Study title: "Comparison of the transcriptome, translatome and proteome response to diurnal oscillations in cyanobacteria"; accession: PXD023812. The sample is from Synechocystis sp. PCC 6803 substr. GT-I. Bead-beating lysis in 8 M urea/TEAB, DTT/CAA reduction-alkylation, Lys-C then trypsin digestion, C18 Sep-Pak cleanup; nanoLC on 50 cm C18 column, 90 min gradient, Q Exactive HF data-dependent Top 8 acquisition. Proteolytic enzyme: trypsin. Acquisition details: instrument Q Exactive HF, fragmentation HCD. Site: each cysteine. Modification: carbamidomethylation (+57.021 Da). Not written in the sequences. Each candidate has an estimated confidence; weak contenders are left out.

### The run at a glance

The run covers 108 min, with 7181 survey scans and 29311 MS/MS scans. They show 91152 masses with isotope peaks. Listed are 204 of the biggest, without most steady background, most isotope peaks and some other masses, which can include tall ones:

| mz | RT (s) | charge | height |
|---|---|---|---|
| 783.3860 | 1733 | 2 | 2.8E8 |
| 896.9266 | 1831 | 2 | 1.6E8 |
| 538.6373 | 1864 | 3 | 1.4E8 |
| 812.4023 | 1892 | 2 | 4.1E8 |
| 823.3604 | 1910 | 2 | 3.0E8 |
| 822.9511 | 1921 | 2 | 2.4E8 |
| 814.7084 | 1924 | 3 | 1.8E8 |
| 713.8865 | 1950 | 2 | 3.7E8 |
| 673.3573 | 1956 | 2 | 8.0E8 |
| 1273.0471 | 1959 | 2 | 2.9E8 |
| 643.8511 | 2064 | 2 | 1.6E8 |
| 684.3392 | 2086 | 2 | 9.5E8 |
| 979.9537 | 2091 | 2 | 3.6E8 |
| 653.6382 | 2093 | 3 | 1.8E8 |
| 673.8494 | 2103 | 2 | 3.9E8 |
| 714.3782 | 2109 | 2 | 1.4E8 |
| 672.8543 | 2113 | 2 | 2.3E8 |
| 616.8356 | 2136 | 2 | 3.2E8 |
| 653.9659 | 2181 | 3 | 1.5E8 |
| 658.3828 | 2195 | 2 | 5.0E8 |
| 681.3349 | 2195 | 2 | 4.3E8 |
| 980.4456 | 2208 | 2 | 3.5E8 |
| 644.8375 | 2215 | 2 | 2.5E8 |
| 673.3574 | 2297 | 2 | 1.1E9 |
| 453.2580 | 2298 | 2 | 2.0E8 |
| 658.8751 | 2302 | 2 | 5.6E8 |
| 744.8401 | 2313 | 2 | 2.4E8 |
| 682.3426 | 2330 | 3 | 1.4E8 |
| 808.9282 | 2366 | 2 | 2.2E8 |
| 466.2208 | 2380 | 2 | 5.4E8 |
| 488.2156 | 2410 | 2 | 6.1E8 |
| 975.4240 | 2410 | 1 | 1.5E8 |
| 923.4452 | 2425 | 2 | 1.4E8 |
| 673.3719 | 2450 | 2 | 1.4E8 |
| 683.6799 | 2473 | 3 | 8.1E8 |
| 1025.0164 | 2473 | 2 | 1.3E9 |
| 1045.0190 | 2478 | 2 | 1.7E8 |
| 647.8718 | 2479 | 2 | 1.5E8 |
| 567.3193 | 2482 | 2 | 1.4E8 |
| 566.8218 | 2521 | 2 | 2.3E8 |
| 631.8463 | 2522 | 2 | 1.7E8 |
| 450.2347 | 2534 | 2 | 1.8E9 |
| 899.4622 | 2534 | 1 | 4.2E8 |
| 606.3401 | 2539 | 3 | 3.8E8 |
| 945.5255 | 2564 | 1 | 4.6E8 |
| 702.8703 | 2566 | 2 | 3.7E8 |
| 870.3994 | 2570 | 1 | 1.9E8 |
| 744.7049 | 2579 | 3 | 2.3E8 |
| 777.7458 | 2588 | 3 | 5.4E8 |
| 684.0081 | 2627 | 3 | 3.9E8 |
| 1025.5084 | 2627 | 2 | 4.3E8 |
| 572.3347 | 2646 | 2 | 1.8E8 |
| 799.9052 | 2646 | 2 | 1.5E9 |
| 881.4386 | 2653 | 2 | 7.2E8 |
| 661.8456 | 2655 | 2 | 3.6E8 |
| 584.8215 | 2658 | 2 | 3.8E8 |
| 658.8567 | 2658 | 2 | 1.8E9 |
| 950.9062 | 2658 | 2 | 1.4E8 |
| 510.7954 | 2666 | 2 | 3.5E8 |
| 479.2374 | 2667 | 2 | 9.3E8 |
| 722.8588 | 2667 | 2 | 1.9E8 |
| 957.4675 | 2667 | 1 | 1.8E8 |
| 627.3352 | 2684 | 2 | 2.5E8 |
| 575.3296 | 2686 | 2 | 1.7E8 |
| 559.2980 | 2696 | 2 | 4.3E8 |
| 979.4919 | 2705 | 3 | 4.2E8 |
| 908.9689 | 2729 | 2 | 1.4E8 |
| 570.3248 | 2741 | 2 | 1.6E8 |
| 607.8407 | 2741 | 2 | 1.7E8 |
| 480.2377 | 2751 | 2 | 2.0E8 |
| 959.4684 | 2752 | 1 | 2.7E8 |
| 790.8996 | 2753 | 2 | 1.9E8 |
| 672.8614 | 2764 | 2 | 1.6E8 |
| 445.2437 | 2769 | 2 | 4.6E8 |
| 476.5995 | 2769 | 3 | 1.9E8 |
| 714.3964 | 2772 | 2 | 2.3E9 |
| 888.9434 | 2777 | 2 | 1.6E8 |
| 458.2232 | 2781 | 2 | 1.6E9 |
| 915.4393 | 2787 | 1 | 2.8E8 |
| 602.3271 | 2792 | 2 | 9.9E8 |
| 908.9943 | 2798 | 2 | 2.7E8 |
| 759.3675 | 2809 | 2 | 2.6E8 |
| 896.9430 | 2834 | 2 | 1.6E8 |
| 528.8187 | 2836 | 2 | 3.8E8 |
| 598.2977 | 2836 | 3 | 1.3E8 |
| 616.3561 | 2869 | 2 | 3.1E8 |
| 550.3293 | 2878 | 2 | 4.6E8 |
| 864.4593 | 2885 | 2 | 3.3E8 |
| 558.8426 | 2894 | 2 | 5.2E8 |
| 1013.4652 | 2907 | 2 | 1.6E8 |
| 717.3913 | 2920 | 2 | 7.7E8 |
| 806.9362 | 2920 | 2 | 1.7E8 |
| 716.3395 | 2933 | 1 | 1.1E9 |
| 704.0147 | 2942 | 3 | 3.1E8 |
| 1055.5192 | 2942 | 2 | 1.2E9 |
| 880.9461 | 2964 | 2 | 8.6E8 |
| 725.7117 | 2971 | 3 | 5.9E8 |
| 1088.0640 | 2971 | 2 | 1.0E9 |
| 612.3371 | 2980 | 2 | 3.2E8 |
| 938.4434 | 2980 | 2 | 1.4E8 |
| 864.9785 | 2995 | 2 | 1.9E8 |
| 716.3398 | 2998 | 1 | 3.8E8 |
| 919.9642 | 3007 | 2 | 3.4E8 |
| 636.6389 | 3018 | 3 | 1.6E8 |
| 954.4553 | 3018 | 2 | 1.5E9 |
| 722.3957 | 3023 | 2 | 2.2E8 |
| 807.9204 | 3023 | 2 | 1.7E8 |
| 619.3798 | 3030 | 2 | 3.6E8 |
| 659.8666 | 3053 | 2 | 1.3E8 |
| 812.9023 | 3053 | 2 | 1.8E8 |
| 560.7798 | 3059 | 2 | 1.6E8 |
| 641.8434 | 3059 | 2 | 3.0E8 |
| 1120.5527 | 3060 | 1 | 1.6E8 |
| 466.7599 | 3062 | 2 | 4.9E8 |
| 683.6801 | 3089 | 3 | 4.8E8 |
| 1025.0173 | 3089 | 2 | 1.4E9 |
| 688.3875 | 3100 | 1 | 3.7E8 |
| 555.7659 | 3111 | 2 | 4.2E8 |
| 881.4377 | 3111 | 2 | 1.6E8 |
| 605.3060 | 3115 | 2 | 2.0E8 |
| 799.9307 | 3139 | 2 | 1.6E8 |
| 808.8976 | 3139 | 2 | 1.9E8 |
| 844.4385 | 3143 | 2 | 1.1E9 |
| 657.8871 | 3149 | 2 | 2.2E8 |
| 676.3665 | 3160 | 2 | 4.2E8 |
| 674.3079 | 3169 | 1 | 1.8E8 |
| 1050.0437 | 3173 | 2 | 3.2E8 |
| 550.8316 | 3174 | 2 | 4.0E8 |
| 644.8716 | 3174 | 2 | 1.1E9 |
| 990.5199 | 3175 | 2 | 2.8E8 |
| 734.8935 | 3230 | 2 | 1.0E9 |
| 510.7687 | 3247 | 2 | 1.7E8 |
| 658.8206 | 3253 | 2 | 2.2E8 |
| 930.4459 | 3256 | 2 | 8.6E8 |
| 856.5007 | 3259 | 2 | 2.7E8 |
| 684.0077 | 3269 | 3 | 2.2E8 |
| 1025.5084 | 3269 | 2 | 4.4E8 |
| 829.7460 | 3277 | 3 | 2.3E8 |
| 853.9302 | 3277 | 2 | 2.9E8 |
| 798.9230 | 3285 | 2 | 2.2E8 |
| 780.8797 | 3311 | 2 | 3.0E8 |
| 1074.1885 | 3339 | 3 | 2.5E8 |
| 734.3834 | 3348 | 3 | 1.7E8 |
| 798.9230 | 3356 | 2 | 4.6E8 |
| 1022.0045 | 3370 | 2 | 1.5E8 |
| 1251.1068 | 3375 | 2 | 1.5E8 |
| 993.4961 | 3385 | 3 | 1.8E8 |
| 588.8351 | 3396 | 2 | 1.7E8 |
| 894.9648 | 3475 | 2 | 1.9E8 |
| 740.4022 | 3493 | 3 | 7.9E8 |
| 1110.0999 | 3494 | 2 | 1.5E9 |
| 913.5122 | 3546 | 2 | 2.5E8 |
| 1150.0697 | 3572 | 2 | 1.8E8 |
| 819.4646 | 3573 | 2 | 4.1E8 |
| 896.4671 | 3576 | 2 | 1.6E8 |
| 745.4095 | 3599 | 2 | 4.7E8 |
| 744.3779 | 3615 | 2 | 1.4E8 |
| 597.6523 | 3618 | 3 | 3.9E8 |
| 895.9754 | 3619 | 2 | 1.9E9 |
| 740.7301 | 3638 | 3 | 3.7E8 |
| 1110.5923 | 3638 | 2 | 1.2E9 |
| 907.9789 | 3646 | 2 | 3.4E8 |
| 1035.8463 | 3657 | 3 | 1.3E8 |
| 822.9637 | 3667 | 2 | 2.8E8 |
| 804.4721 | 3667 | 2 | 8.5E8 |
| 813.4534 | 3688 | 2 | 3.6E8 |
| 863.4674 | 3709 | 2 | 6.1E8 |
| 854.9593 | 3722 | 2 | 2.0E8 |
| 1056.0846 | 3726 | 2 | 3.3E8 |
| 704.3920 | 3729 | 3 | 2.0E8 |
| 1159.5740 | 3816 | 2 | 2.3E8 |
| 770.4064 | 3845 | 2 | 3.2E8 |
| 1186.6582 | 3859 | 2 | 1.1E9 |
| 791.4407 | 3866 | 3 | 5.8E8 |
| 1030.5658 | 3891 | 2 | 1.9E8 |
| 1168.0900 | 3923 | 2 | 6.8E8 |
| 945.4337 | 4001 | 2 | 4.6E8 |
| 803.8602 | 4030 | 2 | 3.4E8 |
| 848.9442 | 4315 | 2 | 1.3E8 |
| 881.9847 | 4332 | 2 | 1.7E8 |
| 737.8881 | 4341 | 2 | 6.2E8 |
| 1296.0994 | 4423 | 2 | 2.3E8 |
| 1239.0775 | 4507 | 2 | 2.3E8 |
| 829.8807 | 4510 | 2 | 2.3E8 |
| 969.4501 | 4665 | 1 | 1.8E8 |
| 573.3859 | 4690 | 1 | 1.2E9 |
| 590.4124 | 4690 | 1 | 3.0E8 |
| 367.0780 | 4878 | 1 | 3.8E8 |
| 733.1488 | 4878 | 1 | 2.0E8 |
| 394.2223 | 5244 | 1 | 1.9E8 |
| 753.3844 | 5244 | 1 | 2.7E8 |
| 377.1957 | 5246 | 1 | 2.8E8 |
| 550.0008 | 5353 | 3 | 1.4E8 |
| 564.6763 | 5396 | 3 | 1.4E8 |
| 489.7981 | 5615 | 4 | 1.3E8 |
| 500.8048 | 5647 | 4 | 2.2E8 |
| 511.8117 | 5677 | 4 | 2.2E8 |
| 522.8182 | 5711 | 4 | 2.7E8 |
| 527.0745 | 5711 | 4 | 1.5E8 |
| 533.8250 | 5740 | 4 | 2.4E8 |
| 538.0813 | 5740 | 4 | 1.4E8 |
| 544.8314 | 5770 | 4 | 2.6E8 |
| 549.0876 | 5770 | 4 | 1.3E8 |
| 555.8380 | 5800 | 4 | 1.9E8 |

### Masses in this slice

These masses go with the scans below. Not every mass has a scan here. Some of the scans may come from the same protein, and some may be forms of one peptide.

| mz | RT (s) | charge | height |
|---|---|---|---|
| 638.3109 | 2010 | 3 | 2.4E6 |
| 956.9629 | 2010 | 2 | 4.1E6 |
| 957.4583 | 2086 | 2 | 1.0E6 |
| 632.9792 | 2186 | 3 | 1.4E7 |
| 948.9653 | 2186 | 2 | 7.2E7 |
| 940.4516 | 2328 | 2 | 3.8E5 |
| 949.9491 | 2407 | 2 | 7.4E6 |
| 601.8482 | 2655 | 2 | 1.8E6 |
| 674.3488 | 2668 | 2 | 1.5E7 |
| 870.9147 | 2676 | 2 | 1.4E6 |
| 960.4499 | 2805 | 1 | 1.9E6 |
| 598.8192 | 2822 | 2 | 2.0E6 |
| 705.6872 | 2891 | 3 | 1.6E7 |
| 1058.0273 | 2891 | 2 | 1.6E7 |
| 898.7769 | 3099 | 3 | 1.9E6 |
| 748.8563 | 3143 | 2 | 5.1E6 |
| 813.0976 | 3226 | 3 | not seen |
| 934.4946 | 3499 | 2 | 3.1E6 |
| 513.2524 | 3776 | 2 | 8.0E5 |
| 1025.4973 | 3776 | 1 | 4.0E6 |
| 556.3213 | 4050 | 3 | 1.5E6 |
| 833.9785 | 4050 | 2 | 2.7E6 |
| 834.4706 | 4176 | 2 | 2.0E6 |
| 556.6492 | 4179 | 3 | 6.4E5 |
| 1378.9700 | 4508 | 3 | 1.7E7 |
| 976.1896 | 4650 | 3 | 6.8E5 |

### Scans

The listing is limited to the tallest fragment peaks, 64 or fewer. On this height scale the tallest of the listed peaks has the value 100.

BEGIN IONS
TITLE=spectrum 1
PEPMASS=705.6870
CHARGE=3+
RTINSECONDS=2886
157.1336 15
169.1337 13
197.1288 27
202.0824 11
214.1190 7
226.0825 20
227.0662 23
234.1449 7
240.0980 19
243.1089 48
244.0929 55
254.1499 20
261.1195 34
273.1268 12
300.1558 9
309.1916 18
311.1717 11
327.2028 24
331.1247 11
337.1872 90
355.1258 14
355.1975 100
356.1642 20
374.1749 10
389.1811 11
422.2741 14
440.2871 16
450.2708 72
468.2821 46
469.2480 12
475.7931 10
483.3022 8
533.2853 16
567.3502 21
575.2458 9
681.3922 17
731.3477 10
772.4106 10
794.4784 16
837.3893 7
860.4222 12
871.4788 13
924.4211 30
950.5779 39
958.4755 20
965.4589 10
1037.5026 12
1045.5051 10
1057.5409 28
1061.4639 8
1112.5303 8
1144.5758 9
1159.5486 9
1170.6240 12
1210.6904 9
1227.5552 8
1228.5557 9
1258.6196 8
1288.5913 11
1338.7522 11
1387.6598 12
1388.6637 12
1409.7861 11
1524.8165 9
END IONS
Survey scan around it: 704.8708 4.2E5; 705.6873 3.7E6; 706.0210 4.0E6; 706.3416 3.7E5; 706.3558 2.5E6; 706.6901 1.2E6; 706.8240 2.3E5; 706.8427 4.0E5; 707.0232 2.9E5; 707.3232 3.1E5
Matched peaks: b4 = 355.1975 | b4-18 = 337.1872 | b5-18 = 450.2708 | y2-17 = 244.0929 | y2-18 = 243.1089 | b5 = 468.2821 | b9 = 950.5779 | y2 = 261.1195 | b2 = 197.1288 | a4 = 327.2028 | b6 = 567.3502 | b3 = 254.1499 | b7 = 681.3922 | a5 = 440.2871 | b8 = 794.4784 | a2 = 169.1337 | b12 = 1338.7522 | int SN = 202.0824 | int SNE = 331.1247 | int PYQ = 389.1811 | b13 = 1409.7861 | b9^2 = 475.7931 | b14 = 1524.8165 | int PYQAD = 575.2458 | b11 = 1210.6904 | int VNIR = 483.3022 | int VN = 214.1190
Peptide call: (+26.02)-LGGTIVNIRPYQADSNEQN (very likely, 90%)

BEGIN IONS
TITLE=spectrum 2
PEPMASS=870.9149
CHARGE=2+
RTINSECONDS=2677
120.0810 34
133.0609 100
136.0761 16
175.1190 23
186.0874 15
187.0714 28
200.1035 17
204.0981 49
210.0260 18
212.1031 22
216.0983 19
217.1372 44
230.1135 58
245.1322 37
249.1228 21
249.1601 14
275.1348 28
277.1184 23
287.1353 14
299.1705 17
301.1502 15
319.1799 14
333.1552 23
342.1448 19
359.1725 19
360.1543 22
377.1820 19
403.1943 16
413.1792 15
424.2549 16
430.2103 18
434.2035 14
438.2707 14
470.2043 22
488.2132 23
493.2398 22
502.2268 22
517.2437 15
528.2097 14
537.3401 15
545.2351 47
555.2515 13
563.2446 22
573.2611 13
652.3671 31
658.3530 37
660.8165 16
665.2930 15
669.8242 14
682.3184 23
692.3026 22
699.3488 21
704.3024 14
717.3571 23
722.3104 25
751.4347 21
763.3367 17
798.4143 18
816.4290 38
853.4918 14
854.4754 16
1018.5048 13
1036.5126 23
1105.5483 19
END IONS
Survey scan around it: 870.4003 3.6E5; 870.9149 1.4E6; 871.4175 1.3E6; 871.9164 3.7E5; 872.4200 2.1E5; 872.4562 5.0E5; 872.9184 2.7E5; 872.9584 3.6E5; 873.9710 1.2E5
Matched peaks: y1 = 133.0609 | y2 = 204.0981 | a2 = 217.1372 | b8 = 816.4290 | b2 = 245.1322 | y3 = 275.1348 | y2-17 = 187.0714 | b7 = 717.3571 | b10 = 1036.5126 | int GQSS = 360.1543 | b7-18 = 699.3488 | b4 = 430.2103 | b8-18 = 798.4143 | int LGQ = 299.1705 | imm. Y = 136.0761 | y4 = 403.1943 | b5 = 517.2437 | y2-18 = 186.0874 | int TQA = 301.1502 | b10-18 = 1018.5048
Peptide call: MLGQSSLVGYSNTQAAN (near certain, 99%)

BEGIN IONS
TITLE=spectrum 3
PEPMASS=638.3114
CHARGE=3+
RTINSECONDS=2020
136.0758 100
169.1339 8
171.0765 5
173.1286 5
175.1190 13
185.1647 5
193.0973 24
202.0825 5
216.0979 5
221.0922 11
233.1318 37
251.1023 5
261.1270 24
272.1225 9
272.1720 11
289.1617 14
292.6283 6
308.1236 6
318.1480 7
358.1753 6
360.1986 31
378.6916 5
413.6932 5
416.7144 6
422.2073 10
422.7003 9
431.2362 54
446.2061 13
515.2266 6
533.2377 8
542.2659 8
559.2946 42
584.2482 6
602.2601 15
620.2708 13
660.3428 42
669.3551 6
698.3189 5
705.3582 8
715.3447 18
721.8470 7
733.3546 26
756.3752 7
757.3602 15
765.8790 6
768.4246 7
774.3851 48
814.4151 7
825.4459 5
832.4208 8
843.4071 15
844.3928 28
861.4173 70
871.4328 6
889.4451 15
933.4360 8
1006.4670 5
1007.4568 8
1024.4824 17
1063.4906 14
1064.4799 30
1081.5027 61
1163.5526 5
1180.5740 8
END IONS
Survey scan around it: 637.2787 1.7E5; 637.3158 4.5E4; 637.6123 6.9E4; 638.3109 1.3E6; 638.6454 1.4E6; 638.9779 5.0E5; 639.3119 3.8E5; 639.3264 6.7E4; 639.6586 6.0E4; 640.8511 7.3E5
Matched peaks: imm. Y = 136.0758 | y8 = 861.4173 | y10 = 1081.5027 | y4 = 431.2362 | y7 = 774.3851 | y5 = 559.2946 | y6 = 660.3428 | a2 = 233.1318 | y3 = 360.1986 | y10-17 = 1064.4799 | y8-17 = 844.3928 | b7 = 733.3546 | int GY-28 = 193.0973 | b2 = 261.1270 | b7-18 = 715.3447 | y9 = 1024.4824 | b6-18 = 602.2601 | b9 = 889.4451 | y7-17 = 757.3602 | y8-18 = 843.4071 | y10-18 = 1063.4906 | y2 = 289.1617 | b6 = 620.2708 | y1 = 175.1190 | b4 = 446.2061 | int GY = 221.0922 | y8-18^2 = 422.2073 | y8-17^2 = 422.7003 | b8 = 832.4208 | y9-17 = 1007.4568 | b5 = 533.2377 | y11 = 1180.5740 | y5-17 = 542.2659 | a7 = 705.3582 | y7-18 = 756.3752 | b3 = 318.1480 | b8-64 = 768.4246 | b8-18 = 814.4151 | b7-64 = 669.3551 | b5-18 = 515.2266 | b9-18 = 871.4328 | int GYS = 308.1236 | y11-17 = 1163.5526 | b9-64 = 825.4459 | int SN = 202.0825 | y7-18^2 = 378.6916 | int QS = 216.0979 | int YS = 251.1023 | y9-18 = 1006.4670
Peptide call: M(+15.99)LGQSSLVGYSNTQAANR (near certain, 99%)

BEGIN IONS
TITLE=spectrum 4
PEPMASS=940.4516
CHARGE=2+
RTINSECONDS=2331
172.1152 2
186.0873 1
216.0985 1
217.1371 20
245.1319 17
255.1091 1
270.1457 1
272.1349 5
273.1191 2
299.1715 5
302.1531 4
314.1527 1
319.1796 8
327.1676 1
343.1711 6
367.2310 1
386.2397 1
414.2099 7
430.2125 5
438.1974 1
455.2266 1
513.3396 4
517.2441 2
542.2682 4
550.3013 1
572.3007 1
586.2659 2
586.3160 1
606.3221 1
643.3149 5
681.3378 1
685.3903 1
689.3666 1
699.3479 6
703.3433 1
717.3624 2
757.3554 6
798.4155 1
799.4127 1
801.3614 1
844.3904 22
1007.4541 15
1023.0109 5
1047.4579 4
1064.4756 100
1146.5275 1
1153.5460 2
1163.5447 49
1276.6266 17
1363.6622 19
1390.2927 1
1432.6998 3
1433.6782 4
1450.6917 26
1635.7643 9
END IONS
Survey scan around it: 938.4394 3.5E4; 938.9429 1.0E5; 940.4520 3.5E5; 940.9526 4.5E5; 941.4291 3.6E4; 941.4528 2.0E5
Compared with scan 2, the neutral mass is about 139.07 Da heavier. The peaks in common include that scan's b2, b4, b5 and b7. Moved by the same mass: scan 2's y1 to 272.1349 (y2 here), y2 to 343.1711 (y3 here), y3 to 414.2099 (y4 here), y4 to 542.2682 (y5 here).
Matched peaks: y10 = 1064.4756 | y11 = 1163.5447 | y14 = 1450.6917 | y8 = 844.3904 | a2 = 217.1371 | y13 = 1363.6622 | b2 = 245.1319 | y12 = 1276.6266 | y9 = 1007.4541 | y16 = 1635.7643 | y4 = 414.2099 | y3 = 343.1711 | b7-18 = 699.3479 | y7 = 757.3554 | y6 = 643.3149 | int LGQ = 299.1715 | y2 = 272.1349 | b4 = 430.2125 | y5 = 542.2682 | y10-17 = 1047.4579 | y14-17 = 1433.6782 | b3 = 302.1531 | b7 = 717.3624 | int GQS = 273.1191 | b6-18 = 586.2659 | b5 = 517.2441 | a7 = 689.3666 | b8-18 M+1 = 799.4127 | b8-18 = 798.4155 | int GQ = 186.0873 | y11-17 = 1146.5275 | y2-17 = 255.1091 | int QS = 216.0985
Peptide call: MLGQSSLVGYSNTQAAN(-17.03)R (likely, 75%); or none of these (long shot, 25%)

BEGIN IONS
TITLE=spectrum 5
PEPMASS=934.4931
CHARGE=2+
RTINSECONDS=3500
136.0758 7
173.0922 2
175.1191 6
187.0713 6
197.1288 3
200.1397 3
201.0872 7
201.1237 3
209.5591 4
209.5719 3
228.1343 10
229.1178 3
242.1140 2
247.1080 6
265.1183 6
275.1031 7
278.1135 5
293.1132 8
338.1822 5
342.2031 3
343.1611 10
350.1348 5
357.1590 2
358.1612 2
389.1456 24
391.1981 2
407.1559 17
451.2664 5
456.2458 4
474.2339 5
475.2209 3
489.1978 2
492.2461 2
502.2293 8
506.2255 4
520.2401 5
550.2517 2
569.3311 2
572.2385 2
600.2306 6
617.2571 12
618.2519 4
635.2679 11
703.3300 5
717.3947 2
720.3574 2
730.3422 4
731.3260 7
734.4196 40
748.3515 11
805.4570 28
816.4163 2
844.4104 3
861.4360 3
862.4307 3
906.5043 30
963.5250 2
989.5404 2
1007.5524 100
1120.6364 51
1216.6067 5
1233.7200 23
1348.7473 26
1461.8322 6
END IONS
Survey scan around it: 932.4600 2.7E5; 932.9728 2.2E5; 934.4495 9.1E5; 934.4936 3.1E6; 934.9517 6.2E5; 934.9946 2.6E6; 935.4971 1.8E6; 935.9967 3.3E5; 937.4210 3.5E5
Matched peaks: y9 = 1007.5524 | y10 = 1120.6364 | y6 = 734.4196 | y8 = 906.5043 | y7 = 805.4570 | y12 = 1348.7473 | b3-18 = 389.1456 | y11 = 1233.7200 | b3 = 407.1559 | b5-18 = 617.2571 | b6 = 748.3515 | b5 = 635.2679 | int NLD = 343.1611 | int NL = 228.1343 | b2 = 293.1132 | b4-18 = 502.2293 | b6-17 = 731.3260 | imm. Y = 136.0758 | b2-18 = 275.1031 | y13 = 1461.8322 | a2 = 265.1183 | y1 = 175.1191 | int YN = 278.1135 | b4 = 520.2401 | y2 = 338.1822 | y3 = 451.2664 | int YNLD = 506.2255 | b6-18 = 730.3422 | int NLDL = 456.2458 | int NL-28 = 200.1397 | int LD = 229.1178 | int LD-28 = 201.1237 | int LDL = 342.2031 | b7 = 861.4360 | b7-17 = 844.4104 | int YNL = 391.1981 | y6-17 = 717.3947 | int TA = 173.0922 | y9-18 = 989.5404 | a6 = 720.3574 | a4 = 492.2461
Peptide call: EYNLDLITTAPSVIYR (near certain, 99%)

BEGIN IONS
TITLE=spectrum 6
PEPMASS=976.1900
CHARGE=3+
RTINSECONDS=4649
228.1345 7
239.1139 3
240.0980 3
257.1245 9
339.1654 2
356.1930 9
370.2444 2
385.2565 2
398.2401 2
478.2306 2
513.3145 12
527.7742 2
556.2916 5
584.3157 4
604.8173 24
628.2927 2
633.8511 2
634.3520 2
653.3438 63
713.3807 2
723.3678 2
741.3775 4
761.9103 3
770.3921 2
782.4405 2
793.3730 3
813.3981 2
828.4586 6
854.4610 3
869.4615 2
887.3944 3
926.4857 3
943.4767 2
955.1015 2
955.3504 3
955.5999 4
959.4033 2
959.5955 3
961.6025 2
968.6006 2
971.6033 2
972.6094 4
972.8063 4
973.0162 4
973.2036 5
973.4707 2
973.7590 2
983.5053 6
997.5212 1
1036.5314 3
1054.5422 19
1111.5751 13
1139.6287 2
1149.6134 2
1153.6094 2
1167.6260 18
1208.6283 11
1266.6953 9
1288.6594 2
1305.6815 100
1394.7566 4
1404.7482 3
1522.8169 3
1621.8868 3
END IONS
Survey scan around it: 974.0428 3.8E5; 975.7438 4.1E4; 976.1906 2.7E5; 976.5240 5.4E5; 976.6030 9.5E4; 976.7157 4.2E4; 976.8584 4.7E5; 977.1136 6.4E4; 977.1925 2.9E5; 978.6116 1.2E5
Matched peaks: y12 = 1305.6815 | y12^2 = 653.3438 | y11^2 = 604.8173 | b11 = 1054.5422 | b12 = 1167.6260 | y10 = 1111.5751 | y4 = 513.3145 | y11 = 1208.6283 | int QQ = 257.1245 | b13 = 1266.6953 | int VQQ = 356.1930 | int VQ = 228.1345 | b10 = 983.5053 | y7 = 828.4586 | y10^2 = 556.2916 | b8 = 741.3775 | b14 = 1394.7566 | b15 = 1522.8169 | y13 = 1404.7482 | b11-18 = 1036.5314 | b9 = 854.4610 | b16 = 1621.8868 | b12-18 = 1149.6134 | b8-18 = 723.3678 | b5 = 398.2401 | a5 = 370.2444 | b7 = 628.2927 | y12-17 = 1288.6594 | y8 = 943.4767 | a12 = 1139.6287 | y3 = 385.2565 | a8 = 713.3807 | int PPPAD = 478.2306
Peptide call: AGIGVDDILEAIVQQVPPPADTVDQPLR (near certain, 99%)

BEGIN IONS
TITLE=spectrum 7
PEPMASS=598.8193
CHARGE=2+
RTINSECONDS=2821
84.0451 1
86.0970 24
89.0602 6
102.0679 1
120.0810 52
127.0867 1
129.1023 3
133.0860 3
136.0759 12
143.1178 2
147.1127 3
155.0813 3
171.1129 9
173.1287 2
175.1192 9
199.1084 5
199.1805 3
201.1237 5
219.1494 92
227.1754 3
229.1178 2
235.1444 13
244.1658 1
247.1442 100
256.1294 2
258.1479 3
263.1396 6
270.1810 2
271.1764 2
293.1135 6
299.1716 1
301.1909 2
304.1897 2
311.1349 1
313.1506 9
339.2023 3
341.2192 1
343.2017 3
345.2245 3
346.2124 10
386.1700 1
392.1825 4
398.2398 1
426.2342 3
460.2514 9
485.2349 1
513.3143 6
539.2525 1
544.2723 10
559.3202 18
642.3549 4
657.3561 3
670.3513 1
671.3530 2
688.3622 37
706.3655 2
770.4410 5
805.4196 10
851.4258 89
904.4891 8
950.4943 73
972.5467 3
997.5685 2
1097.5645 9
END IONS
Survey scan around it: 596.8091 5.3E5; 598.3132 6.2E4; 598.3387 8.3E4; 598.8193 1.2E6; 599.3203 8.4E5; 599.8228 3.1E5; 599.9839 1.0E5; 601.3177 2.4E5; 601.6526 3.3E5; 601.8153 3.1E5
Matched peaks: b2 = 247.1442 | a2 = 219.1494 | y7 = 851.4258 | y8 = 950.4943 | imm. F = 120.0810 | y6 = 688.3622 | imm. L/I = 86.0970 | y5 = 559.3202 | int VY-28 = 235.1444 | imm. Y = 136.0759 | b3 = 346.2124 | y1 = 175.1192 | y9 = 1097.5645 | int GL = 171.1129 | y4 = 460.2514 | int VY = 263.1396 | int YE = 293.1135 | int EV-28 = 201.1237 | int VYE = 392.1825 | y3 = 345.2245 | y2-17 = 271.1764 | int EV = 229.1178 | int GL-28 = 143.1178 | imm. E-18 = 84.0451 | int FVYE = 539.2525 | y6-18 = 670.3513
Peptide call: VFVYEVS(+27.99)GLR (very likely, 90%)

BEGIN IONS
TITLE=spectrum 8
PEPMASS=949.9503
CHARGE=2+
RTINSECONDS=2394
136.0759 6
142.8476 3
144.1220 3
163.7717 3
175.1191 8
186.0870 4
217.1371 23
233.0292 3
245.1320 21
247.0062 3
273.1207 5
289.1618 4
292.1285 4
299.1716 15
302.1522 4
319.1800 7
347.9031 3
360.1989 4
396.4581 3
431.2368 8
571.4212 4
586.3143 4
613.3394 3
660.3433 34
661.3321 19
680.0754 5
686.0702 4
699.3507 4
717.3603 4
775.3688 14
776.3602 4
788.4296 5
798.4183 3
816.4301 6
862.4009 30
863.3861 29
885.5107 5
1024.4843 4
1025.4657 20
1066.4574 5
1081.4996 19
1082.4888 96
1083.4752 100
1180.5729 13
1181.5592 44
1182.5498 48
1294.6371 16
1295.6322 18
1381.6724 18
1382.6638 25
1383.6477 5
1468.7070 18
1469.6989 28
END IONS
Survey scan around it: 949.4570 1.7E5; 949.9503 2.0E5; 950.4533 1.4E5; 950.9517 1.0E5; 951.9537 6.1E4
Matched peaks: y10 = 1082.4888 | y11 = 1181.5592 | y6 = 660.3433 | y8 = 862.4009 | y14 M+1 = 1469.6989 | y13 M+1 = 1382.6638 | a2 = 217.1371 | b2 = 245.1320 | y9 = 1025.4657 | y14 = 1468.7070 | y13 = 1381.6724 | y12 M+1 = 1295.6322 | y12 = 1294.6371 | int LGQ = 299.1716 | y7 = 775.3688 | y1 = 175.1191 | y4 = 431.2368 | b8 = 816.4301 | imm. Y = 136.0759 | int GQS = 273.1207 | a8 = 788.4296 | b7-18 = 699.3507 | y3 = 360.1989 | int GQ = 186.0870 | y2 = 289.1618 | b3 = 302.1522 | b7 = 717.3603 | b8-18 = 798.4183
Peptide call: MLGQSSLVGYSN(+0.98)TQAANR picked at isotope +1 (likely, 70%); or MLGQSSLVGYSN(+0.98)TQ(+0.98)AANR (long shot, 10%); or none of these (long shot, 20%)
The extra dalton could be deamidation or an isotope peak.

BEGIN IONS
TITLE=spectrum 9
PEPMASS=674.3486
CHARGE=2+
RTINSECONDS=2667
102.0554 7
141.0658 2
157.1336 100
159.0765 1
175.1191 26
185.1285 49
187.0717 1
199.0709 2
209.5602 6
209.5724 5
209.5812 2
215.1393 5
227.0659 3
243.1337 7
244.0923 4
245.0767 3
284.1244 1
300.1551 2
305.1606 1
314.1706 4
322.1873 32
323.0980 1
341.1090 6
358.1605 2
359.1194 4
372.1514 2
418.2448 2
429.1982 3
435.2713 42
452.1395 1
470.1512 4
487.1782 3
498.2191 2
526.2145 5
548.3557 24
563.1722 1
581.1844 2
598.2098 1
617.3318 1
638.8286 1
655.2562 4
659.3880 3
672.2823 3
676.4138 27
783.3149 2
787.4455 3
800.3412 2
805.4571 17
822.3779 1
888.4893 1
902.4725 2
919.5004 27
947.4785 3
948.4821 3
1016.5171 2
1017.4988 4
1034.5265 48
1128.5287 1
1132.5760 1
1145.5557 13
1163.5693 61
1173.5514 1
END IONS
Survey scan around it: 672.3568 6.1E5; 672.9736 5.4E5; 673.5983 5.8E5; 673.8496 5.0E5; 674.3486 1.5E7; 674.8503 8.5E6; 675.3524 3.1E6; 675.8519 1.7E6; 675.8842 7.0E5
Matched peaks: a2 = 157.1336 | y9 = 1163.5693 | b2 = 185.1285 | y8 = 1034.5265 | y3 = 435.2713 | y2 = 322.1873 | y7 = 919.5004 | y5 = 676.4138 | y1 = 175.1191 | y4 = 548.3557 | y6 = 805.4571 | y9-18 = 1145.5557 | imm. E = 102.0554 | int LE = 243.1337 | int EDN-18 = 341.1090 | int LE-28 = 215.1393 | b5-17 = 526.2145 | b6-17 = 655.2562 | y8-17 = 1017.4988 | int EDN = 359.1194 | int NE = 244.0923 | b3 = 314.1706 | int ED = 245.0767 | b4 = 429.1982 | y6-18 = 787.4455 | b6 = 672.2823 | int DNEQ = 487.1782 | y5-17 = 659.3880 | int ED-18 = 227.0659 | y7-17 = 902.4725 | y8-18 = 1016.5171 | int NEQ = 372.1514 | b7 = 800.3412 | y3-17 = 418.2448 | int LED = 358.1605 | b7-17 = 783.3149 | y2-17 = 305.1606 | y10^2 = 638.8286
Peptide call: ALEDNEQILFR (near certain, 99%)

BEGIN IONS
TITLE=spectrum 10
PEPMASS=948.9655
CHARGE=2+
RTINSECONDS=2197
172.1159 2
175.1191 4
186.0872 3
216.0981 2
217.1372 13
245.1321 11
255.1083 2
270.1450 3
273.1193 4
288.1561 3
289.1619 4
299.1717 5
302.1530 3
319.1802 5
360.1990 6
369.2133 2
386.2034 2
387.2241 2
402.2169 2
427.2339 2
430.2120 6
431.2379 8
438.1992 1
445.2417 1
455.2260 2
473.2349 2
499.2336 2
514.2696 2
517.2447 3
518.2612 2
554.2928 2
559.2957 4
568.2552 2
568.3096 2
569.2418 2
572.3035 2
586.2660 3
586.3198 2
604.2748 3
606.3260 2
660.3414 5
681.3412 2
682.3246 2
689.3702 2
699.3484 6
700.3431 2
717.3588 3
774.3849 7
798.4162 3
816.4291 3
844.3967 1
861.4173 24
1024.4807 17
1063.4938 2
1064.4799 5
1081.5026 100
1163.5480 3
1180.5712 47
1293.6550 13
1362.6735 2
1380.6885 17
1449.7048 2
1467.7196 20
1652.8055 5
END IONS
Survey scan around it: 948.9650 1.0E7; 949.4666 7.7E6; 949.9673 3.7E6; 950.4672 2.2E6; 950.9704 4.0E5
Relative to scan 3, the neutral mass is about 16.00 Da lighter. The peaks in common include scan 3's y4, y5, y6, y7, y8, y9, y10 and y11. Shifted by that mass: that scan's b2 to 245.1321, b3 to 302.1530, b4 to 430.2120, b5 to 517.2447, b6 to 604.2748.
Matched peaks: y10 = 1081.5026 | y11 = 1180.5712 | y8 = 861.4173 | y14 = 1467.7196 | y9 = 1024.4807 | y13 = 1380.6885 | y12 = 1293.6550 | a2 = 217.1372 | b2 = 245.1321 | y4 = 431.2379 | y7 = 774.3849 | y3 = 360.1990 | b7-18 = 699.3484 | b4 = 430.2120 | y16 = 1652.8055 | y10-17 = 1064.4799 | int LGQ = 299.1717 | y6 = 660.3414 | y2 = 289.1619 | y1 = 175.1191 | y5 = 559.2957 | int GQS = 273.1193 | int GQ = 186.0872 | b3 = 302.1530 | b6-18 = 586.2660 | b5 = 517.2447 | b6 = 604.2748 | b7 = 717.3588 | b8 = 816.4291 | y11-17 = 1163.5480 | int SSL-18 = 270.1450 | int SSL = 288.1561 | b8-18 = 798.4162 | a7 = 689.3702 | int GQS-18 = 255.1083 | int QS = 216.0981 | int LGQS = 386.2034 | a4 = 402.2169 | int SSLV = 387.2241 | y13-18 = 1362.6735 | b5-18 = 499.2336 | y10-18 = 1063.4938 | y14-18 = 1449.7048 | y8-17 = 844.3967
Peptide call: MLGQSSLVGYSNTQAANR (near certain, 99%)

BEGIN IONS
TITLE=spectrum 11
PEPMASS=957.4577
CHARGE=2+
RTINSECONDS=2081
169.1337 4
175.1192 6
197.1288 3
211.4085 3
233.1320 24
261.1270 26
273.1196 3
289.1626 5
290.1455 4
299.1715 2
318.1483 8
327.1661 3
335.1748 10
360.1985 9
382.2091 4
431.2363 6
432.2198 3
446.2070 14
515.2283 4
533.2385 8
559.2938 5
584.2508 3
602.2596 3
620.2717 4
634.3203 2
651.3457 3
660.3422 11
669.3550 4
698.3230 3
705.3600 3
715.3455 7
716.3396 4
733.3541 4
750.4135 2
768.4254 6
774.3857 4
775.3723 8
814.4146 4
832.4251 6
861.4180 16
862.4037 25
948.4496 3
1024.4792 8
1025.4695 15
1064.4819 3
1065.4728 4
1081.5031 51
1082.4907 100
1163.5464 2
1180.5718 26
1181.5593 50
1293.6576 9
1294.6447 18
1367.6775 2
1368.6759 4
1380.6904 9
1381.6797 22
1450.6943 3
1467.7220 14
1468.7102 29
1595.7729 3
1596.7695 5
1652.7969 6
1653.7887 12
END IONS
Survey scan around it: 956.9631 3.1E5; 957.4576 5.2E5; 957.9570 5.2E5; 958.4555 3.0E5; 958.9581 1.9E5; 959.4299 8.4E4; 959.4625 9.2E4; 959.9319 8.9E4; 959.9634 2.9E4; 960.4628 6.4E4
Compared with scan 3, the neutral mass is about 0.99 Da heavier. Shared peaks include that scan's b7, b8, y1, y2, y3, y4, y5 and y6. Moved by the same mass: that scan's y7 to 775.3723, y8 to 862.4037, y9 to 1025.4695, y10 to 1082.4907, y11 to 1181.5593.
Matched peaks: y10 = 1082.4907 | y11 = 1181.5593 | y14 = 1468.7102 | b2 = 261.1270 | y8 = 862.4037 | a2 = 233.1320 | y13 = 1381.6797 | y12 = 1294.6447 | y9 = 1025.4695 | b4 = 446.2070 | y16 = 1653.7887 | y6 = 660.3422 | y3 = 360.1985 | b3 = 318.1483 | b5 = 533.2385 | y7 = 775.3723 | b7-18 = 715.3455 | b8-64 = 768.4254 | y4 = 431.2363 | y1 = 175.1192 | b8 = 832.4251 | y5 = 559.2938 | y15 = 1596.7695 | y2 = 289.1626 | b8-18 = 814.4146 | b6 = 620.2717 | y10-17 = 1065.4728 | b5-18 = 515.2283 | b4-64 = 382.2091 | b7 = 733.3541 | b7-64 = 669.3550 | int GQS = 273.1196 | y10-18 = 1064.4819 | b6-18 = 602.2596 | a7 = 705.3600 | b2-64 = 197.1288 | precursor-18^2 = 948.4496 | y14-18 = 1450.6943 | y11-18 = 1163.5464 | int LGQ = 299.1715
Peptide call: M(+15.99)LGQSSLVGYSN(+0.98)TQAANR (very likely, 95%)

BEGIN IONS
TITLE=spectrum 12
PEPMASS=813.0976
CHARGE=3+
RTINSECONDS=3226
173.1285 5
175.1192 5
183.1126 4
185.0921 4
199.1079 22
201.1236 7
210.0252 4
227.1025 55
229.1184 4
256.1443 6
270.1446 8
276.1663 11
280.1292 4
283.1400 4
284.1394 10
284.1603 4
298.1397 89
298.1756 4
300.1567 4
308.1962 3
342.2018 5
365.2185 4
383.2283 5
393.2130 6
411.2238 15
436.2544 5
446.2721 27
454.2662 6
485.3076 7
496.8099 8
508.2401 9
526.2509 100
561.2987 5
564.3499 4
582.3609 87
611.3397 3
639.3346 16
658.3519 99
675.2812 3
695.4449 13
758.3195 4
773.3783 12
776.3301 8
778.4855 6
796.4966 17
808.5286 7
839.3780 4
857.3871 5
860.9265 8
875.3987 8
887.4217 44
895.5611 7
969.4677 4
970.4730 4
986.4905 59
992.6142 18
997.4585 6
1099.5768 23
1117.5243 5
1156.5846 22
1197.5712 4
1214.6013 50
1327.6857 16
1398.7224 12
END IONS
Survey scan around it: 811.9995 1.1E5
Matched peaks: y5 = 582.3609 | y9 = 992.6142 | y6 = 695.4449 | b8 = 875.3987 | y9^2 = 496.8099 | b7 = 776.3301 | b2 = 201.1236 | y8 = 895.5611 | y4 = 485.3076 | y7 = 808.5286 | b8-18 = 857.3871 | b10 = 1117.5243 | a2 = 173.1285 | b7-18 = 758.3195 | b3-18 = 284.1603 | b2-18 = 183.1126 | b9-18 = 970.4730 | y11^2 = 611.3397
Peptide call: VTTTDEEVIEVDNPSLLPPIQK (near certain, 99%)

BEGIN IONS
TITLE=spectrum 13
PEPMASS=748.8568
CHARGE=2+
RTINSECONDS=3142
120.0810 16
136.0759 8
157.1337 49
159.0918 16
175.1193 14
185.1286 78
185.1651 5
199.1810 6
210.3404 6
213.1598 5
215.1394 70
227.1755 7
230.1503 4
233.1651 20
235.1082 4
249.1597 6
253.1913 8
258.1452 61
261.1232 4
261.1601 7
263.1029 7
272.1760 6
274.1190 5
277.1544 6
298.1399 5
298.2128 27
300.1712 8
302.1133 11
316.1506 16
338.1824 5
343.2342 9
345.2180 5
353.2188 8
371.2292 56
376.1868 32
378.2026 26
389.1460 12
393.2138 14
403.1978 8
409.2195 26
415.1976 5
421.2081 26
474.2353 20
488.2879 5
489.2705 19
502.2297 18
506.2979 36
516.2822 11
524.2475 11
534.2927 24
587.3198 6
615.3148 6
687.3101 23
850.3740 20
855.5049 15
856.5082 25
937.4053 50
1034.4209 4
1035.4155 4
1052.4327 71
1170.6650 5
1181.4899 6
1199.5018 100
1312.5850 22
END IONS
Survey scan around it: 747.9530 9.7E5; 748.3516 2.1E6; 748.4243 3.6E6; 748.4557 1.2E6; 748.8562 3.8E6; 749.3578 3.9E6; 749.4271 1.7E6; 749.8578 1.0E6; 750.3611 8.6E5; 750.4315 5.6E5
Matched peaks: y9 = 1199.5018 | b2 = 185.1286 | y8 = 1052.4327 | y7 = 937.4053 | a2 = 157.1337 | int IFD = 376.1868 | b3 = 298.2128 | y3 = 409.2195 | y5 = 687.3101 | y10 = 1312.5850 | y6 = 850.3740 | int IF-28 = 233.1651 | int LIFD = 489.2705 | imm. F = 120.0810 | y1 = 175.1193 | y4 = 524.2475 | imm. Y = 136.0759 | int IF = 261.1601 | int LI = 227.1755 | int FD = 263.1029 | int LI-28 = 199.1810 | y9-18 = 1181.4899 | y2 = 338.1824 | y8-17 = 1035.4155 | int AY = 235.1082 | y8-18 = 1034.4209
Peptide call: ALIFDSYYDAYR (near certain, 99%)

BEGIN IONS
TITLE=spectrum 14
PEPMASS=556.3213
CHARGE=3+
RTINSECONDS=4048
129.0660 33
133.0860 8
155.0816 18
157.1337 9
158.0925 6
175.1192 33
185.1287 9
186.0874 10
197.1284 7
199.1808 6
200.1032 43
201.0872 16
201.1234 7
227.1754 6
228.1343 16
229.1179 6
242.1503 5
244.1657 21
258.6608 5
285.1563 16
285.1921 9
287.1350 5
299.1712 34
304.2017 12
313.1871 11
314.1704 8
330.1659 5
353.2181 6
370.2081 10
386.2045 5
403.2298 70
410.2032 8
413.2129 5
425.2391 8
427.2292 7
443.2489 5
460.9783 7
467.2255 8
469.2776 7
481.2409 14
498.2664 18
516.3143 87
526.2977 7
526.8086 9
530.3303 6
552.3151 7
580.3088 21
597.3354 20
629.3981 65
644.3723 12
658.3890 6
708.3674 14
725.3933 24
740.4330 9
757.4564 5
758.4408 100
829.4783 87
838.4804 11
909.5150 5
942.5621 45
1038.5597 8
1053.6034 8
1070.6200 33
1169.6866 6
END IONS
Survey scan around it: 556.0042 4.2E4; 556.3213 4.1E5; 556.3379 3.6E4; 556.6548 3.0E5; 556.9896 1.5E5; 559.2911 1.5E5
Matched peaks: y6 = 758.4408 | y4 = 516.3143 | y7 = 829.4783 | y3 = 403.2298 | y5 = 629.3981 | y8 = 942.5621 | b3 = 200.1032 | int ALN = 299.1712 | y1 = 175.1192 | y9 = 1070.6200 | b2 = 129.0660 | b8 = 725.3933 | b7-17 = 580.3088 | b7 = 597.3354 | b6 = 498.2664 | int AE = 201.0872 | int NAV = 285.1563 | int LN = 228.1343 | b6-17 = 481.2409 | b8-17 = 708.3674 | b4 = 313.1871 | b9 = 838.4804 | int NA = 186.0874 | int AALN = 370.2081 | int AL = 185.1287 | y9-18^2 = 526.8086 | int AL-28 = 157.1337 | y6-18 = 740.4330 | a4 = 285.1921 | b5-17 = 410.2032 | y9-17 = 1053.6034 | int IAE = 314.1704 | b11 = 1038.5597 | int VE-28 = 201.1234 | b5 = 427.2292 | int LL = 227.1754 | int VE = 229.1179 | y10 = 1169.6866 | int LL-28 = 199.1808 | y1-17 = 158.0925 | int NAVQ = 413.2129 | b10 = 909.5150 | y2-17 = 287.1350 | y3-17 = 386.2045 | y4^2 = 258.6608 | int QI = 242.1503
Peptide call: GAALNAVQIAELLVER (near certain, 99%)

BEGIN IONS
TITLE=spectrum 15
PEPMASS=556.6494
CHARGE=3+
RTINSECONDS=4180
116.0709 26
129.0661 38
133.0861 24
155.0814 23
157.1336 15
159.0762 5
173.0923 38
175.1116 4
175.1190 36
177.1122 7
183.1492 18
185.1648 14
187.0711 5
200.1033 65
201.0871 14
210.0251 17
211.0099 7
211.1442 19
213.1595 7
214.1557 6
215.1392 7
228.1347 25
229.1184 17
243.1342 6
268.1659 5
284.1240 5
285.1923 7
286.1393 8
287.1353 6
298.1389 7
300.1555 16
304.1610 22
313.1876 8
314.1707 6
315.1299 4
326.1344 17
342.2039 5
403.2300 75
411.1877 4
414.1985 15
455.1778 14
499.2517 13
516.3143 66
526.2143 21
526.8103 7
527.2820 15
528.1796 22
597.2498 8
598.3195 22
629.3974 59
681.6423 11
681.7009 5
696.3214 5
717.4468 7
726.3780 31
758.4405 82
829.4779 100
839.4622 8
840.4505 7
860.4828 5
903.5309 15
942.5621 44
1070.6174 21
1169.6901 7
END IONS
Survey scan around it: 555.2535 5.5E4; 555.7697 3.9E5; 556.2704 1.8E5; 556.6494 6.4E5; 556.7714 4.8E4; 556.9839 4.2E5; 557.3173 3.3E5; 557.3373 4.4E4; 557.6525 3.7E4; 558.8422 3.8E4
Compared with scan 14, this peptide measures about 0.98 Da heavier. The peaks in common include scan 14's y3, y4, y5, y6, y7, y8, y9 and y10. Shifted by that mass: that scan's b6 to 499.2517, b7 to 598.3195, b8 to 726.3780, b9 to 839.4622.
Matched peaks: y7 = 829.4779 | y6 = 758.4405 | y3 = 403.2300 | y4 = 516.3143 | b3 = 200.1033 | y5 = 629.3974 | y8 = 942.5621 | int AE-28 = 173.0923 | b2 = 129.0661 | y1 = 175.1190 | b8 = 726.3780 | int VQ = 228.1347 | b7 = 598.3195 | y2 = 304.1610 | y9 = 1070.6174 | int LN(+0.98) = 229.1184 | int ALN(+0.98) = 300.1555 | int N(+0.98)AVQ = 414.1985 | int LV-28 = 185.1648 | int AE = 201.0871 | b6 = 499.2517 | b4 = 313.1876 | b9 = 839.4622 | int N(+0.98)AV = 286.1393 | a4 = 285.1923 | y9-18^2 = 526.8103 | y10 = 1169.6901 | int LV = 213.1595 | int EL-28 = 215.1392 | int EL = 243.1342 | int IAE = 314.1707 | y2-17 = 287.1353 | int N(+0.98)A = 187.0711 | int LVE = 342.2039 | int N(+0.98)A-28 = 159.0762 | b5-17 = 411.1877
Peptide call: GAALN(+0.98)AVQIAELLVER (very likely, 90%)

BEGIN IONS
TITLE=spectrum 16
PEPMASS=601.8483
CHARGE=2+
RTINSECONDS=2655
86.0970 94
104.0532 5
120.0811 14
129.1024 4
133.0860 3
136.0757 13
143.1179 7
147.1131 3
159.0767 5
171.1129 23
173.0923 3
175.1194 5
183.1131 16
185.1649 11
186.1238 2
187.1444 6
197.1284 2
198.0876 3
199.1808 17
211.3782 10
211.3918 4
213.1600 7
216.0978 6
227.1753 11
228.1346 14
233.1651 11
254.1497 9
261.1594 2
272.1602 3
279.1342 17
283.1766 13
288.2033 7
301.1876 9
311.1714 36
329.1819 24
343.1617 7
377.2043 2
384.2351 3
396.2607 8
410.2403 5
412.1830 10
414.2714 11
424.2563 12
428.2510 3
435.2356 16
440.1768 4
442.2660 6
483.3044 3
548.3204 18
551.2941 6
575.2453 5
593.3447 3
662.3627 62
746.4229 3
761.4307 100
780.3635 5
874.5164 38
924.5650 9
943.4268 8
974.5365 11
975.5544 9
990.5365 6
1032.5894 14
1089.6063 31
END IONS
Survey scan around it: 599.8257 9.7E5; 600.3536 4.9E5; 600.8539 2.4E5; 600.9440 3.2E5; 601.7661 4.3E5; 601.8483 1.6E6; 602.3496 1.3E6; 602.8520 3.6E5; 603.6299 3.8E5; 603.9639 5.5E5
Matched peaks: y6 = 761.4307 | imm. L/I = 86.0970 | y5 = 662.3627 | y7 = 874.5164 | b4-18 = 311.1714 | y10 = 1089.6063 | b4 = 329.1819 | b2 = 171.1129 | y4 = 548.3204 | y2 = 279.1342 | y3 = 435.2356 | y9 = 1032.5894 | b3 = 228.1346 | imm. Y = 136.0757 | b5-18 = 424.2563 | int IV-28 = 185.1649 | a5 = 414.2714 | a4 = 301.1876 | y8 = 975.5544 | int GTI-18 = 254.1497 | b9 = 924.5650 | int IV = 213.1600 | a2 = 143.1179 | int GGT = 216.0978 | b5 = 442.2660 | int GT = 159.0767 | int VNIR = 483.3044 | int NIR = 384.2351 | int TIVN = 428.2510 | int GGT-18 = 198.0876 | int GTI = 272.1602
Peptide call: LGGTIVNIRPY (near certain, 99%)

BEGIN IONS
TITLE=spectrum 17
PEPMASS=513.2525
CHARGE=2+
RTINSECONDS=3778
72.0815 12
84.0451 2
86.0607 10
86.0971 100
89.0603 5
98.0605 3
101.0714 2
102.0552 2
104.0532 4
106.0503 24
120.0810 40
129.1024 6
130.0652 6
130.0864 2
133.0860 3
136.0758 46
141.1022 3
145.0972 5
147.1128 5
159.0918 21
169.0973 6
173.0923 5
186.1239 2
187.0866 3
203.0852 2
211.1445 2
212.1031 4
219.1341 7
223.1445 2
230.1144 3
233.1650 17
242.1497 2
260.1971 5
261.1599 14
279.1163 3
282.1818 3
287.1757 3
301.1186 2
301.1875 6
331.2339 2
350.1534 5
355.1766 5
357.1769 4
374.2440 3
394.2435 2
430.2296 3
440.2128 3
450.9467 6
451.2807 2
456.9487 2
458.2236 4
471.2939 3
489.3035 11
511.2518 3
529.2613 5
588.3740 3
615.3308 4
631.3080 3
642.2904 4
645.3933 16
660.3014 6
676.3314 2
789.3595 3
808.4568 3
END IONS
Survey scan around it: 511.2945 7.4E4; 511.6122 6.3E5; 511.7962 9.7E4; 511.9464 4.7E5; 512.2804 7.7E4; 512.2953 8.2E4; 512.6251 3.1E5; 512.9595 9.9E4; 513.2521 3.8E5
Matched peaks: imm. L/I = 86.0971 | imm. F = 120.0810 | y1 = 106.0503 | int FI-28 = 233.1650 | int FI = 261.1599 | y2 = 219.1341 | b7 = 660.3014 | b2 = 173.0923 | int AMF = 350.1534 | b6 = 529.2613 | a2 = 145.0972 | b7-18 = 642.2904 | int DGLA = 357.1769 | imm. M = 104.0532 | b5 = 458.2236 | b6-18 = 511.2518 | b5-18 = 440.2128 | int MF = 279.1163 | a5 = 430.2296 | b8-18 = 789.3595 | int GLA = 242.1497 | int AM = 203.0852
Peptide call: ATDGLAMFIS (near certain, 98%)

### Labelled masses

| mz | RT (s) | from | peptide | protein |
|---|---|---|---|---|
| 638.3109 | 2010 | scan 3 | M(+15.99)LGQSSLVGYSNTQAANR | cpcD |
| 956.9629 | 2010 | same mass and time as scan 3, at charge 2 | M(+15.99)LGQSSLVGYSNTQAANR | cpcD |
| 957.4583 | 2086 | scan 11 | M(+15.99)LGQSSLVGYSN(+0.98)TQAANR | cpcD |
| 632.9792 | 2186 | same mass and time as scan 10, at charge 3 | MLGQSSLVGYSNTQAANR | cpcD |
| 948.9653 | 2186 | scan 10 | MLGQSSLVGYSNTQAANR | cpcD |
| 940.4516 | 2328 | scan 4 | MLGQSSLVGYSNTQAAN(-17.03)R (uncertain) | cpcD, if the peptide is right |
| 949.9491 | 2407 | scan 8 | MLGQSSLVGYSN(+0.98)TQAANR picked at isotope +1 (uncertain) | cpcD, if the peptide is right |
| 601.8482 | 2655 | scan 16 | LGGTIVNIRPY | cpcD |
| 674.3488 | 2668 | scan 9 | ALEDNEQILFR | purQ |
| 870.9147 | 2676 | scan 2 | MLGQSSLVGYSNTQAAN | cpcD |
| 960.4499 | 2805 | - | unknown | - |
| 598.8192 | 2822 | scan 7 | VFVYEVS(+27.99)GLR | cpcD |
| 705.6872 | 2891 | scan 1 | (+26.02)-LGGTIVNIRPYQADSNEQN | cpcD |
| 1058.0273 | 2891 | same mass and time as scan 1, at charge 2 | (+26.02)-LGGTIVNIRPYQADSNEQN | cpcD |
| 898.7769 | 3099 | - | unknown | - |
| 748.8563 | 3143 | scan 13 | ALIFDSYYDAYR | lepA |
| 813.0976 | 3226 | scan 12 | VTTTDEEVIEVDNPSLLPPIQK | lepA |
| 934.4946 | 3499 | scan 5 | EYNLDLITTAPSVIYR | lepA |
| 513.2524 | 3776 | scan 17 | ATDGLAMFIS | purQ |
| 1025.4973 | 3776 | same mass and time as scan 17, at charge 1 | ATDGLAMFIS | purQ |
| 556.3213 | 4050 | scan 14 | GAALNAVQIAELLVER | asd |
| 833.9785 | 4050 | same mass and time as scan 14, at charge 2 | GAALNAVQIAELLVER | asd |
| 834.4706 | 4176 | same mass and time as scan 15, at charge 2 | GAALN(+0.98)AVQIAELLVER | asd |
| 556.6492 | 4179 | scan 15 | GAALN(+0.98)AVQIAELLVER | asd |
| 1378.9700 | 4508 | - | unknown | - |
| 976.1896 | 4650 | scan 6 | AGIGVDDILEAIVQQVPPPADTVDQPLR | lepA |

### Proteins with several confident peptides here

- Scans 1, 2, 3, 7, 10, 11 and 16: 5 peptides of Phycobilisome 8.9 kDa linker polypeptide, phycocyanin-associated, rod (cpcD, P73202). These scans cover residues 1-28 and 65-83 of its 83 residues. Scans 4 and 8 may belong here too.
- Scans 5, 6, 12 and 13: 4 peptides of Elongation factor 4 (lepA, P74751). These scans cover residues 170-209 and 363-400 of its 603 residues.
- Scans 9 and 17: 2 peptides of Phosphoribosylformylglycinamidine synthase subunit PurQ (purQ, Q55843). These scans cover residues 157-167 and 215-224 of its 224 residues.